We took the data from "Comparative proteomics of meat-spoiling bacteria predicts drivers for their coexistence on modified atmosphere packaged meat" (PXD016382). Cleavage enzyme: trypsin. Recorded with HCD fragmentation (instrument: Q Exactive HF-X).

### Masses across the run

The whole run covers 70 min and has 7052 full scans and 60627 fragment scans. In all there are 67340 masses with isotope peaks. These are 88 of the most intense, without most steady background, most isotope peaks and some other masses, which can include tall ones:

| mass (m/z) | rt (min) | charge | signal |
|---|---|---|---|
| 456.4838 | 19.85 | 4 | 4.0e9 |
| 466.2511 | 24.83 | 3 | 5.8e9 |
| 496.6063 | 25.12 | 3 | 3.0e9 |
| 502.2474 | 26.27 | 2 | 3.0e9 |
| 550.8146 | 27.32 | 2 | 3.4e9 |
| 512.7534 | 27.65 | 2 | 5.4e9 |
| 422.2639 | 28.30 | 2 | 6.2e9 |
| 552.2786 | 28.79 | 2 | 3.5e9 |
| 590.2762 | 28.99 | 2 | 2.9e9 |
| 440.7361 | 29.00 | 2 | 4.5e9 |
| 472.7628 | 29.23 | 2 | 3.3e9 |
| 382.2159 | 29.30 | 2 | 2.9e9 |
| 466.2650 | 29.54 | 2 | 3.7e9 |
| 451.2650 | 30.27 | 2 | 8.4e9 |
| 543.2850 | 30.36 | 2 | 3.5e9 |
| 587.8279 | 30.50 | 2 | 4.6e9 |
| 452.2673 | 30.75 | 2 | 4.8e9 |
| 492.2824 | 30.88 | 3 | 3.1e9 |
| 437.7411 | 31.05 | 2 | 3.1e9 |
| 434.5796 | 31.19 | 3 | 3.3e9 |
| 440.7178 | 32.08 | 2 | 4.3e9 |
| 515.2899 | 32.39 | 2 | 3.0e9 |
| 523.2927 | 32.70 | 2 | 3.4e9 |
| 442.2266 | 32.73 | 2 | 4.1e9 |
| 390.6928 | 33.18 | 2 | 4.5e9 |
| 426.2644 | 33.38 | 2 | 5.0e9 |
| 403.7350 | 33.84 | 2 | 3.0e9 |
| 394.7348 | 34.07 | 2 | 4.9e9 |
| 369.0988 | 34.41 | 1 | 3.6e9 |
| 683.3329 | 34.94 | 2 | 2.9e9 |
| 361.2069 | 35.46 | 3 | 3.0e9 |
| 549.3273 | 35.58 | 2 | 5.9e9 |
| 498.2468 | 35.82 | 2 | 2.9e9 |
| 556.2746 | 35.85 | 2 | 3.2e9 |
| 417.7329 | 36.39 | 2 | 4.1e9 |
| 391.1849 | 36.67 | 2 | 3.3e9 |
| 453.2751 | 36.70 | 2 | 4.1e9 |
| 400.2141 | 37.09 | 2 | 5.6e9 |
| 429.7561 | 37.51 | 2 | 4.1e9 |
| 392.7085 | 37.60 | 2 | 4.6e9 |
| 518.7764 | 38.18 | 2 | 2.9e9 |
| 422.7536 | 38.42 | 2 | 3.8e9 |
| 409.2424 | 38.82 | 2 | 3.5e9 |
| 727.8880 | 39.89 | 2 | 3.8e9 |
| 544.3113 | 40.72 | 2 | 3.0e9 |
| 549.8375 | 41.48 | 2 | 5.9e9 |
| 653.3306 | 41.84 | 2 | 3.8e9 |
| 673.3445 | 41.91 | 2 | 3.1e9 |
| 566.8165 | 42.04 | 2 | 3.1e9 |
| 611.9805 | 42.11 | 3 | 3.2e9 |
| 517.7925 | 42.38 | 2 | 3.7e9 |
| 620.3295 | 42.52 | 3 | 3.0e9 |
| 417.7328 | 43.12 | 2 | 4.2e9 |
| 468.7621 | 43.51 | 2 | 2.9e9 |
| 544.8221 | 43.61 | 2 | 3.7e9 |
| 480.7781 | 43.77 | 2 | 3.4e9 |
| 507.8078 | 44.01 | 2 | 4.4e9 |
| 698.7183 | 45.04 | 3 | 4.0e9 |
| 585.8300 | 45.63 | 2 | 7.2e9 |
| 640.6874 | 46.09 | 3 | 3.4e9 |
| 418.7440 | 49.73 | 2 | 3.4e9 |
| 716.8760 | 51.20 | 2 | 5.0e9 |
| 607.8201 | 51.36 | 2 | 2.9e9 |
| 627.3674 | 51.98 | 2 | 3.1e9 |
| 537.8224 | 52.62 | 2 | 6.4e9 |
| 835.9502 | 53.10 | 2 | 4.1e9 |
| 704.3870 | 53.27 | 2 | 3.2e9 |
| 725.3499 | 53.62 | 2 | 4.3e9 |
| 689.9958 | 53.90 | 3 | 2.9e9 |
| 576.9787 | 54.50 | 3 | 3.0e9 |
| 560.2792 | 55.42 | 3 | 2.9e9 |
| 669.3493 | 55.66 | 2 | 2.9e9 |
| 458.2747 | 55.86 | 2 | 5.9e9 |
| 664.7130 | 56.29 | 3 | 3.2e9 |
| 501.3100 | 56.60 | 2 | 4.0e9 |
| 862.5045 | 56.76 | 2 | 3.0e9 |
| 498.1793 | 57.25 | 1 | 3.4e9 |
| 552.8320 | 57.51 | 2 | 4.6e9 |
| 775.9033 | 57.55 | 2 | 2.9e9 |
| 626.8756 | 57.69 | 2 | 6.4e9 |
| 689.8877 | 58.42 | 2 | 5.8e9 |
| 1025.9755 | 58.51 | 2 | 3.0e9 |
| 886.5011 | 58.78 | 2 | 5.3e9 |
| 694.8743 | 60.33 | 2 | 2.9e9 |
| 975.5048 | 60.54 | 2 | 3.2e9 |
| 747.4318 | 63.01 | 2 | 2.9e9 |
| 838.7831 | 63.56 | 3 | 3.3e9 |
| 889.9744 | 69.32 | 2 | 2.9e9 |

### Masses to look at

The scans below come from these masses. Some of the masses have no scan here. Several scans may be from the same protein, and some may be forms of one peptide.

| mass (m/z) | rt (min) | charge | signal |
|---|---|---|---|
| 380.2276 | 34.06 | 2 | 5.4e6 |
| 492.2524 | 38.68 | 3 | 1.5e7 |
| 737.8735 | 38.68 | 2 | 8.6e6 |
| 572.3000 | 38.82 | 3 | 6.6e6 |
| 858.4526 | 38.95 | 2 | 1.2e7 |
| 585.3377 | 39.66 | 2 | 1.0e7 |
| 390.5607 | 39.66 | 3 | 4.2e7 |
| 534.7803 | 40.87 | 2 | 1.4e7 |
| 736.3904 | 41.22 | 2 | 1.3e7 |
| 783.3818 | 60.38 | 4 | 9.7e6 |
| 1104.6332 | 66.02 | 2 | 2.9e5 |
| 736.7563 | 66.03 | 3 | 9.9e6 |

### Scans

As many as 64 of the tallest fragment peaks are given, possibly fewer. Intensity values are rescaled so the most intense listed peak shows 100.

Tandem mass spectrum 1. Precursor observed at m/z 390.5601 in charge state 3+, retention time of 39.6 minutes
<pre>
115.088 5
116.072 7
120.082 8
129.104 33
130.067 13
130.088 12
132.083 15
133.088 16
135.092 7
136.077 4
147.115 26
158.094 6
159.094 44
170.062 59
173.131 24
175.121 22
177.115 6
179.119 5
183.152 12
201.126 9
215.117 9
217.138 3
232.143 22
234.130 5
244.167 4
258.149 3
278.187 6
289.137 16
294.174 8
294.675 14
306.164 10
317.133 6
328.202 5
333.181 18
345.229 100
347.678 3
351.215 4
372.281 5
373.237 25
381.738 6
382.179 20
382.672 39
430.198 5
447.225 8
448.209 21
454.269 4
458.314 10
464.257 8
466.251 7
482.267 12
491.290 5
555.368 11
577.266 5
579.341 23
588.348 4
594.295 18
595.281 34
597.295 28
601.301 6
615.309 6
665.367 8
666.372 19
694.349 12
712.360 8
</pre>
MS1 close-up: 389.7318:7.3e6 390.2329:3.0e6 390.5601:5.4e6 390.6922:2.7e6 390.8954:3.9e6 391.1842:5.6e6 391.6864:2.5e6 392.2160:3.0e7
Identified fragments: 345.229: y3+, 597.295: b5-H2O+, 232.143: y2+, 175.121: y1+, 694.349: b6-H2O+, 482.267: b4-H2O+, 555.368: y5+, 458.314: y4+, 215.117: y2-NH3+, 712.360: b6+, 615.309: b5+, 278.187: y5++, 158.094: y1-NH3+, 328.202: y3-NH3+, 454.269: internal-KLDP, 347.678: b6-H2O++
Matches:
1) EEKLDPIIGR [firm, 99%]
From: ATP-dependent Clp protease ATP-binding subunit (KII88_06655, A0AB35FZZ1)

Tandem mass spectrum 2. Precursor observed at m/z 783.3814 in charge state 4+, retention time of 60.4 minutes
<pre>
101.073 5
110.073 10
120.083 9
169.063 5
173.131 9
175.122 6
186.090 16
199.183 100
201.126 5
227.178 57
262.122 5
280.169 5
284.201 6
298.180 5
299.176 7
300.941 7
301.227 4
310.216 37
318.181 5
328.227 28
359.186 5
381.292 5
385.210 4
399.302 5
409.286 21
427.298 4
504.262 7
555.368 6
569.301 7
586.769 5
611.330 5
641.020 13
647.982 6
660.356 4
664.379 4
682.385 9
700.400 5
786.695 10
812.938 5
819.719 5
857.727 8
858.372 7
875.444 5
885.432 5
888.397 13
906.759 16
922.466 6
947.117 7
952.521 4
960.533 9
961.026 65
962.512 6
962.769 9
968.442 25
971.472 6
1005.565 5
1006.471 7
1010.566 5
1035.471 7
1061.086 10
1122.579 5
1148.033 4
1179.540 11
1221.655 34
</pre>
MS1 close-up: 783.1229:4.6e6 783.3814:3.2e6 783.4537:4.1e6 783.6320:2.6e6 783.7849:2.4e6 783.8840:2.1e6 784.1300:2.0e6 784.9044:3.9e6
Identified fragments: 199.183: a2+, 227.178: b2+, 968.442: y25+++, 186.090: internal-GQ, 906.759: y23+++, 888.397: y8+, 1179.540: y20++, 786.695: y20+++, 110.073: imm(H), 120.083: imm(F), 857.727: y22+++, 1035.471: y9+, 299.176: internal-LGQ, 971.472: y16++, 647.982: y16+++, 284.201: b3+, 175.122: y1+, 586.769: y10++, 101.073: imm(Q), 262.122: internal-FN, 819.719: y21+++
Matches:
1) ILGQFNVADDDIREEIEHFTGYGM(ox)TSR as its M+1 isotope [good, 85%]
From: ATP-dependent Clp protease ATP-binding subunit (KII88_06655, A0AB35FZZ1)

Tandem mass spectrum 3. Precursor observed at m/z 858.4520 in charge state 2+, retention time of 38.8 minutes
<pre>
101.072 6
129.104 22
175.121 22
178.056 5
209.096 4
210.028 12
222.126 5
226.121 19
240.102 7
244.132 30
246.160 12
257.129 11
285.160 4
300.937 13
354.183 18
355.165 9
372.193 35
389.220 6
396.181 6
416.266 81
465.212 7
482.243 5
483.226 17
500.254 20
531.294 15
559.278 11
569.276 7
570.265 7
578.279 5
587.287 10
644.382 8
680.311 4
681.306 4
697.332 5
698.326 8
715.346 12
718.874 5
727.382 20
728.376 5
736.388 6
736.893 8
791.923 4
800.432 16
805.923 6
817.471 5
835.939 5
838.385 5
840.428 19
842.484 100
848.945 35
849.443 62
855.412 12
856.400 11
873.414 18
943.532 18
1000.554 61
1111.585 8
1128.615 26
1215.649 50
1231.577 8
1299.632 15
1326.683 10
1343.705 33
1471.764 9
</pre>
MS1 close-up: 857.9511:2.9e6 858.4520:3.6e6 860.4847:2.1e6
Identified fragments: 842.484: y8+, 416.266: y4+, 849.443: parent-NH3++, 1000.554: y10+, 1215.649: y12+, 848.945: parent-H2O++, 372.193: b3+, 1343.705: y13+, 244.132: b2+, 1128.615: y11+, 175.121: y1+, 500.254: b4+, 727.382: y14-H2O++, 226.121: b2-H2O+, 354.183: b3-H2O+, 873.414: b8+, 943.532: y9+, 483.226: b4-NH3+, 800.432: y15++, 1299.632: b12+, 531.294: y5+, 246.160: y2+, 715.346: b6+, 855.412: b8-H2O+, 257.129: internal-QQ, 587.287: b5+, 1326.683: y13-NH3+, 1471.764: y14+, 355.165: b3-NH3+, 698.326: b6-NH3+, 644.382: y6+, 1111.585: y11-NH3+, 736.893: y14++ isotope, 570.265: b5-NH3+, 569.276: b5-H2O+, 736.388: y14++, 101.072: imm(Q), 482.243: b4-H2O+, 697.332: b6-H2O+, 791.923: y15-NH3++
Matches:
1) DKQQSQGTPTLDGLAR as its M+1 isotope [firm, 99%]
From: ATP-dependent Clp protease ATP-binding subunit (KII88_06655, A0AB35FZZ1)

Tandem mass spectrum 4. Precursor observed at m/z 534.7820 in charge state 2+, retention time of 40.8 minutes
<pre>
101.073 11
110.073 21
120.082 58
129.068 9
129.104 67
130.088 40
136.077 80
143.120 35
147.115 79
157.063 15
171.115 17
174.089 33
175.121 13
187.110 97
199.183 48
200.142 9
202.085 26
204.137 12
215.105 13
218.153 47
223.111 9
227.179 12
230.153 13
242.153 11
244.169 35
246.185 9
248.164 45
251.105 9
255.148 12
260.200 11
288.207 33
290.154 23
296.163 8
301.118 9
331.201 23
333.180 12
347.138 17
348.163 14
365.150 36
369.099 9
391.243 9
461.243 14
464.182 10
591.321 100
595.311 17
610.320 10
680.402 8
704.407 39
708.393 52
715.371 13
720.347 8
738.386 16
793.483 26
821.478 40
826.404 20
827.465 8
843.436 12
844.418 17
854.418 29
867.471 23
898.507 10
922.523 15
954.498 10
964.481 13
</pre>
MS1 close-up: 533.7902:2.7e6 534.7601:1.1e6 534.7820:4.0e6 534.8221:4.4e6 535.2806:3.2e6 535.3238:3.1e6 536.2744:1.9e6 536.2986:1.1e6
Identified fragments: 591.321: y5+, 136.077: imm(Y), 147.115: y1+, 129.104: y1-H2O+, 130.088: y1-NH3+, 704.407: y6+, 365.150: b3+, 244.169: y2+, 174.089: a2+, 202.085: b2+, 867.471: y7+, 331.201: y3+, 347.138: b3-H2O+, 461.243: internal-SYLP, 954.498: y8+, 296.163: y5++, 720.347: b6-H2O+
Matches:
1) NSYLPYSPK [good, 90%]
From: ATP-dependent Clp protease ATP-binding subunit (KII88_06655, A0AB35FZZ1)

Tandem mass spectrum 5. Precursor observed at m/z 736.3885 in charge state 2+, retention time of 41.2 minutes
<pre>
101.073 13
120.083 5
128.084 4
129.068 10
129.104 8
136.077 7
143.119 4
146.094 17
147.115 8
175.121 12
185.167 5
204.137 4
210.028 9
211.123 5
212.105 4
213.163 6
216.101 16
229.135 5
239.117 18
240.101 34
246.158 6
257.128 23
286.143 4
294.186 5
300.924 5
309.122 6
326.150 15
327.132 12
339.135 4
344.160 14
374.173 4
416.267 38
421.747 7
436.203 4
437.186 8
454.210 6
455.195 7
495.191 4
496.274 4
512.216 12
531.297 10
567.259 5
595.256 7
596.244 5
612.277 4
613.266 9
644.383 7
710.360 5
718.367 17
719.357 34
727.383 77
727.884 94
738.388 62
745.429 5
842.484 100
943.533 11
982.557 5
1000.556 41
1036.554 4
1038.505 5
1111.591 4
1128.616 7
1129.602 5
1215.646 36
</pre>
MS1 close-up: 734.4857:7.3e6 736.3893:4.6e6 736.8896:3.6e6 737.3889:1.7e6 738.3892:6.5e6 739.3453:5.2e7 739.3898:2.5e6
Identified fragments: 842.484: y8+, 727.884: parent-H2O++ isotope, 727.383: parent-H2O++, 1000.556: y10+, 416.267: y4+, 1215.646: y12+, 240.101: b2-NH3+, 257.128: b2+, 239.117: b2-H2O+, 216.101: internal-QS, 326.150: b3-H2O+, 344.160: b3+, 101.073: a1+, 512.216: b5-NH3+, 175.121: y1+, 327.132: b3-NH3+, 943.533: y9+, 531.297: y5+, 613.266: b6-NH3+, 1128.616: y11+, 455.195: b4-NH3+, 644.383: y6+, 421.747: y8++, 246.158: y2+, 454.210: b4-H2O+, 745.429: y7+, 1038.505: b10-H2O+, 229.135: a2+, 612.277: b6-H2O+, 286.143: internal-LDG, 1111.591: y11-NH3+, 374.173: internal-SQGT
Matches:
1) QQSQGTPTLDGLAR [firm, 99%]
From: ATP-dependent Clp protease ATP-binding subunit (KII88_06655, A0AB35FZZ1)

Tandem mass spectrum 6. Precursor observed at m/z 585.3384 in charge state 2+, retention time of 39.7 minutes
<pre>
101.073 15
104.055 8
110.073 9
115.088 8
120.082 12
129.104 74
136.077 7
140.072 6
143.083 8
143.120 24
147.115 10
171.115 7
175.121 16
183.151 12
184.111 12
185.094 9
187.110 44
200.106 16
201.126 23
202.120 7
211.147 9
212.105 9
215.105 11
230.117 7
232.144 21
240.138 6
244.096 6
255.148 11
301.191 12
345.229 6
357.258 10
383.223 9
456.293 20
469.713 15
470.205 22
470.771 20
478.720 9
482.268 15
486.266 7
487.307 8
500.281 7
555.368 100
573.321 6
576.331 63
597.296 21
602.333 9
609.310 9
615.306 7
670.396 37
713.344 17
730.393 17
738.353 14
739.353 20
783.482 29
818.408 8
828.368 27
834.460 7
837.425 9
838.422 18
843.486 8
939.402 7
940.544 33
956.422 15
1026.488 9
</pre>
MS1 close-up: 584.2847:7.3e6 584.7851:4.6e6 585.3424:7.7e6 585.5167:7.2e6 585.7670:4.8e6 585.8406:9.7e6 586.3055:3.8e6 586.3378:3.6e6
The same neutral mass as scan 1, at another charge and at about the same time. Shared peaks include scan 1's b5+, y1+, y2+, y3+ and y5+.
Identified fragments: 555.368: y5+, 576.331: parent-H2O++, 670.396: y6+, 783.482: y7+, 597.296: b5-H2O+, 232.144: y2+, 456.293: y8++, 175.121: y1+, 482.268: b4-H2O+, 615.306: b5+, 500.281: b4+, 345.229: y3+
Matches:
1) EEKLDPIIGR [firm, 99%]
From: ATP-dependent Clp protease ATP-binding subunit (KII88_06655, A0AB35FZZ1)
Likely also present: AAGMVEYVDGR, 2+, precursor 584.28. Ions: 143.083: b2+, 200.106: b3+, 609.310: y5+, 738.353: y6+, 837.425: y7+

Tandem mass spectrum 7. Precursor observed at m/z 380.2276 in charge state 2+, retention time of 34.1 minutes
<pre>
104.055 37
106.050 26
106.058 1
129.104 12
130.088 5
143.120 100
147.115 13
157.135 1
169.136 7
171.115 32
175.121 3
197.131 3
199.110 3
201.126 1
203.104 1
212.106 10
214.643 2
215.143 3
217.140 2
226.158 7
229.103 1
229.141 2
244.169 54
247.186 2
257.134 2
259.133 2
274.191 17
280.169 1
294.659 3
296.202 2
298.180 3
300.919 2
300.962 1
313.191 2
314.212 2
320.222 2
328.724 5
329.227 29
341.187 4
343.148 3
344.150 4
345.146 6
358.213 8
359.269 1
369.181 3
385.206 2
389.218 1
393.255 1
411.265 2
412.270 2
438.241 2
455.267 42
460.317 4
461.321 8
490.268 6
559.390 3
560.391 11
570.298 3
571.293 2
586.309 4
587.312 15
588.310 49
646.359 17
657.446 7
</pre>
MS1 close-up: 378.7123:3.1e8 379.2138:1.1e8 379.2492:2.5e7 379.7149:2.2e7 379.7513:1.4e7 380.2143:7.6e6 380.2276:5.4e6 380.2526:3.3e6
Identified fragments: 143.120: a2+, 171.115: b2+, 274.191: y2+, 646.359: y6+, 490.268: y4+, 175.121: y1+, 389.218: y3+
Matches:
1) LGVTDVR [good, 85%]
From: ATP-dependent Clp protease ATP-binding subunit (KII88_06655, A0AB35FZZ1)

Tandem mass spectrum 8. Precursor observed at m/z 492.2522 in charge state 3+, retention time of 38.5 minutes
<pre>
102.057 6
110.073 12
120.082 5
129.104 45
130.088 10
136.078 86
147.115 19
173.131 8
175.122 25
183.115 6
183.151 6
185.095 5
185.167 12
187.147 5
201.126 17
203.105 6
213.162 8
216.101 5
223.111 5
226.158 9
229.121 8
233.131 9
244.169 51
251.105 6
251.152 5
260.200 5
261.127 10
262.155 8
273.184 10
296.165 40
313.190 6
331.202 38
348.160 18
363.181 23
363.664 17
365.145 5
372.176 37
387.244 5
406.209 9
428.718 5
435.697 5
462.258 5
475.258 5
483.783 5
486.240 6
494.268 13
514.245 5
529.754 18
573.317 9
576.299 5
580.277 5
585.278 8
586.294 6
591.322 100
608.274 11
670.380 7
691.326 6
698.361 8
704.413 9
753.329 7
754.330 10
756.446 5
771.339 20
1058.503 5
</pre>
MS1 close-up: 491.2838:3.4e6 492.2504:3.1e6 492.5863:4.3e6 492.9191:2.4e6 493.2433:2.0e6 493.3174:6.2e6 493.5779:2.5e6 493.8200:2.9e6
Relative to scan 4, this peptide measures about 406.19 Da heavier. Recurring here: that scan's y1+, y2+, y3+, y5+, y5++ and y6+. Moved by the same mass: that scan's b2+ to 608.274 (b5+ here), b3+ to 771.339 (b6+ here).
Identified fragments: 591.322: y5+, 136.078: imm(Y), 244.169: y2+, 129.104: y1-H2O+, 296.165: y5++, 331.202: y3+, 771.339: b6+, 147.115: y1+, 348.160: internal-PYS, 494.268: y4+, 608.274: b5+, 261.127: b4++, 130.088: y1-NH3+, 704.413: y6+, 226.158: y2-H2O+, 753.329: b6-H2O+, 251.105: a2+, 313.190: y3-H2O+, 580.277: a5+, 185.095: internal-SP
Matches:
1) YDKNSYLPYSPK [firm, 99%]
From: ATP-dependent Clp protease ATP-binding subunit (KII88_06655, A0AB35FZZ1)

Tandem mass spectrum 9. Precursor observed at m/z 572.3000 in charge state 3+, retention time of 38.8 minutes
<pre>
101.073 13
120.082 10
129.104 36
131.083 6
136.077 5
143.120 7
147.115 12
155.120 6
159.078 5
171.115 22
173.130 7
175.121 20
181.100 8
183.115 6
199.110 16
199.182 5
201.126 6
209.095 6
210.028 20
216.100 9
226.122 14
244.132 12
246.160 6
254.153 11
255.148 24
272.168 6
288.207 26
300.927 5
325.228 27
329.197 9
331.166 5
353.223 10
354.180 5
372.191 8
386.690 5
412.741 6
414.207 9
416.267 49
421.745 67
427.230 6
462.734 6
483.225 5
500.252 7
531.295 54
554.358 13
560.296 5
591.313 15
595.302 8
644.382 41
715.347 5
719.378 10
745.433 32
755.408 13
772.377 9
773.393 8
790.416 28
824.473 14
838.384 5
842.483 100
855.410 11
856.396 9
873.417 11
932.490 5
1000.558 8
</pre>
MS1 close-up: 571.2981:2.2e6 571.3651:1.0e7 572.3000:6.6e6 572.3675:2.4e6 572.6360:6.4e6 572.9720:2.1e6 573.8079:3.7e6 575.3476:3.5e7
Compared with scan 5, this peptide measures about 243.12 Da heavier. The peaks in common include scan 5's y2+, y4+, y5+, y6+, y7+, y8+, y8++ and y10+. Shifted by that mass: that scan's b2+ to 500.252 (b4+ here).
Identified fragments: 842.483: y8+, 421.745: y8++, 531.295: y5+, 416.267: y4+, 644.382: y6+, 745.433: y7+, 171.115: internal-GL, 175.121: y1+, 199.110: internal-TP, 824.473: y8-H2O+, 226.122: b2-H2O+, 101.073: imm(Q), 244.132: b2+, 873.417: b8+, 855.410: b8-H2O+, 856.396: b8-NH3+, 772.377: b7+, 216.100: internal-QS, 372.191: b3+, 181.100: internal-TP-H2O, 1000.558: y10+, 143.120: internal-GL-CO, 500.252: b4+, 246.160: y2+, 412.741: y8-H2O++, 131.083: internal-GT-CO, 483.225: b4-NH3+, 159.078: internal-GT, 715.347: b6+, 386.690: b7++, 354.180: b3-H2O+
Matches:
1) DKQQSQGTPTLDGLAR [good, 90%]
From: ATP-dependent Clp protease ATP-binding subunit (KII88_06655, A0AB35FZZ1)

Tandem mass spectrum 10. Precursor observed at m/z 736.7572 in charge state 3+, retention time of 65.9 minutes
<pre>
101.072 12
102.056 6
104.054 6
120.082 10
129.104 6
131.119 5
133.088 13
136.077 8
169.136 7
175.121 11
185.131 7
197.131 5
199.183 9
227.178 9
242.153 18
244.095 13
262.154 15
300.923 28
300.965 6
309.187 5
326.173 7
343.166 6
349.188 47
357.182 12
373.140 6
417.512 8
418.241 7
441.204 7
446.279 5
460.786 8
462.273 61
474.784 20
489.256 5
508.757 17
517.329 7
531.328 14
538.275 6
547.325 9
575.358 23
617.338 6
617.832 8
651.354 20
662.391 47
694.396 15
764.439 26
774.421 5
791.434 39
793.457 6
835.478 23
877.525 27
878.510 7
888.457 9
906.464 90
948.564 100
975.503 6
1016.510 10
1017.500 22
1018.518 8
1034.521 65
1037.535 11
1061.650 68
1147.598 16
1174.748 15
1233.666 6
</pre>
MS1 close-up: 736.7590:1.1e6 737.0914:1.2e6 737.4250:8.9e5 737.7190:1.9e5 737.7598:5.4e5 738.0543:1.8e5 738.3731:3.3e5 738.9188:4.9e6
Identified fragments: 948.564: b9+, 906.464: y8+, 1061.650: b10+, 1034.521: y9+, 462.273: y4+, 349.188: y3+, 662.391: y6+, 791.434: y7+, 877.525: b8+, 764.439: b7+, 575.358: y5+, 1017.500: y9-NH3+, 474.784: b9++, 651.354: b6+, 242.153: internal-LQ, 508.757: y9-H2O++, 262.154: y2+, 531.328: b10++, 244.095: internal-QD, 101.072: imm(Q), 357.182: internal-LQD, 175.121: y1+, 1016.510: y9-H2O+, 199.183: internal-IL-CO, 888.457: y8-H2O+, 227.178: internal-IL, 185.131: internal-LA, 102.056: imm(E), 373.140: internal-QDE
Matches:
1) IGTEHILLALLQDESILSSR [firm, 99%]
From: ATP-dependent Clp protease ATP-binding subunit (KII88_06655, A0AB35FZZ1)

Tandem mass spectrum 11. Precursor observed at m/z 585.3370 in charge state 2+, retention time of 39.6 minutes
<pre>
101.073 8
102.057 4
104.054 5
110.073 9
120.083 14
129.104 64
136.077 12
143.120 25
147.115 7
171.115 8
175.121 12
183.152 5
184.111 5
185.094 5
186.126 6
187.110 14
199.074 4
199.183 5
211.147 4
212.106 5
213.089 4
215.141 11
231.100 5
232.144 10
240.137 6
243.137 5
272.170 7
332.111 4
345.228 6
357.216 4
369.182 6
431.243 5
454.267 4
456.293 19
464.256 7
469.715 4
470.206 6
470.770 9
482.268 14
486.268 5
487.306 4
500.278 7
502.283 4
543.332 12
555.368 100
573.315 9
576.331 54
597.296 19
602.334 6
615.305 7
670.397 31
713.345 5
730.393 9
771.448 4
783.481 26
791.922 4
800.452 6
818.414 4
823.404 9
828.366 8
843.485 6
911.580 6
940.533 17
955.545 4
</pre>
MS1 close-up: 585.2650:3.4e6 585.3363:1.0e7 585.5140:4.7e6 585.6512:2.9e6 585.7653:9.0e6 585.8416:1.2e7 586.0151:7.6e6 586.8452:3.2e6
The same neutral mass as scan 1, in a different charge state and at about the same time. Recurring here: that scan's b5+, y1+, y2+, y3+ and y5+.
Identified fragments: 555.368: y5+, 576.331: parent-H2O++, 670.397: y6+, 783.481: y7+, 143.120: internal-IG-CO, 456.293: y8++, 597.296: b5-H2O+, 482.268: b4-H2O+, 175.121: y1+, 232.144: y2+, 171.115: internal-IG, 615.305: b5+, 500.278: b4+, 369.182: b3-H2O+, 911.580: y8+, 345.228: y3+, 183.152: internal-PI-CO, 185.094: internal-DP-CO, 231.100: a2+, 102.057: a1+, 357.216: internal-KLD, 211.147: internal-PI, 213.089: internal-DP
Matches:
1) EEKLDPIIGR [firm, 99%]
From: ATP-dependent Clp protease ATP-binding subunit (KII88_06655, A0AB35FZZ1)

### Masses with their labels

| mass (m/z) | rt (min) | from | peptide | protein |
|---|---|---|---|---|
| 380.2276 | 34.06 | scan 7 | LGVTDVR | ATP-dependent Clp protease ATP-binding subunit (A0AB35FZZ1) |
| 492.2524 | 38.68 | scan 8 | YDKNSYLPYSPK | ATP-dependent Clp protease ATP-binding subunit (A0AB35FZZ1) |
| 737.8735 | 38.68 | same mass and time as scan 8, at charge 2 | YDKNSYLPYSPK | ATP-dependent Clp protease ATP-binding subunit (A0AB35FZZ1) |
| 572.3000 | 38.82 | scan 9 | DKQQSQGTPTLDGLAR | ATP-dependent Clp protease ATP-binding subunit (A0AB35FZZ1) |
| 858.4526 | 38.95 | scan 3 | DKQQSQGTPTLDGLAR as its M+1 isotope | ATP-dependent Clp protease ATP-binding subunit (A0AB35FZZ1) |
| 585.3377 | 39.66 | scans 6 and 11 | EEKLDPIIGR | ATP-dependent Clp protease ATP-binding subunit (A0AB35FZZ1) |
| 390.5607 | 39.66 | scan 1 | EEKLDPIIGR | ATP-dependent Clp protease ATP-binding subunit (A0AB35FZZ1) |
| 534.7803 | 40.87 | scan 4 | NSYLPYSPK | ATP-dependent Clp protease ATP-binding subunit (A0AB35FZZ1) |
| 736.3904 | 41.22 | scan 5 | QQSQGTPTLDGLAR | ATP-dependent Clp protease ATP-binding subunit (A0AB35FZZ1) |
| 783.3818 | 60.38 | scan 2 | ILGQFNVADDDIREEIEHFTGYGM(ox)TSR as its M+1 isotope | ATP-dependent Clp protease ATP-binding subunit (A0AB35FZZ1) |
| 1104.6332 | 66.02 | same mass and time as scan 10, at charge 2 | IGTEHILLALLQDESILSSR | ATP-dependent Clp protease ATP-binding subunit (A0AB35FZZ1) |
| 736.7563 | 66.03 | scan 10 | IGTEHILLALLQDESILSSR | ATP-dependent Clp protease ATP-binding subunit (A0AB35FZZ1) |

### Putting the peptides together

- Scans 1, 2, 3, 4, 5, 6, 7, 8, 9, 10 and 11: 8 peptides of ATP-dependent Clp protease ATP-binding subunit (KII88_06655, A0AB35FZZ1). These scans cover residues 48-86, 106-125, 145-151, 158-173 and 181-190 of its 824 residues.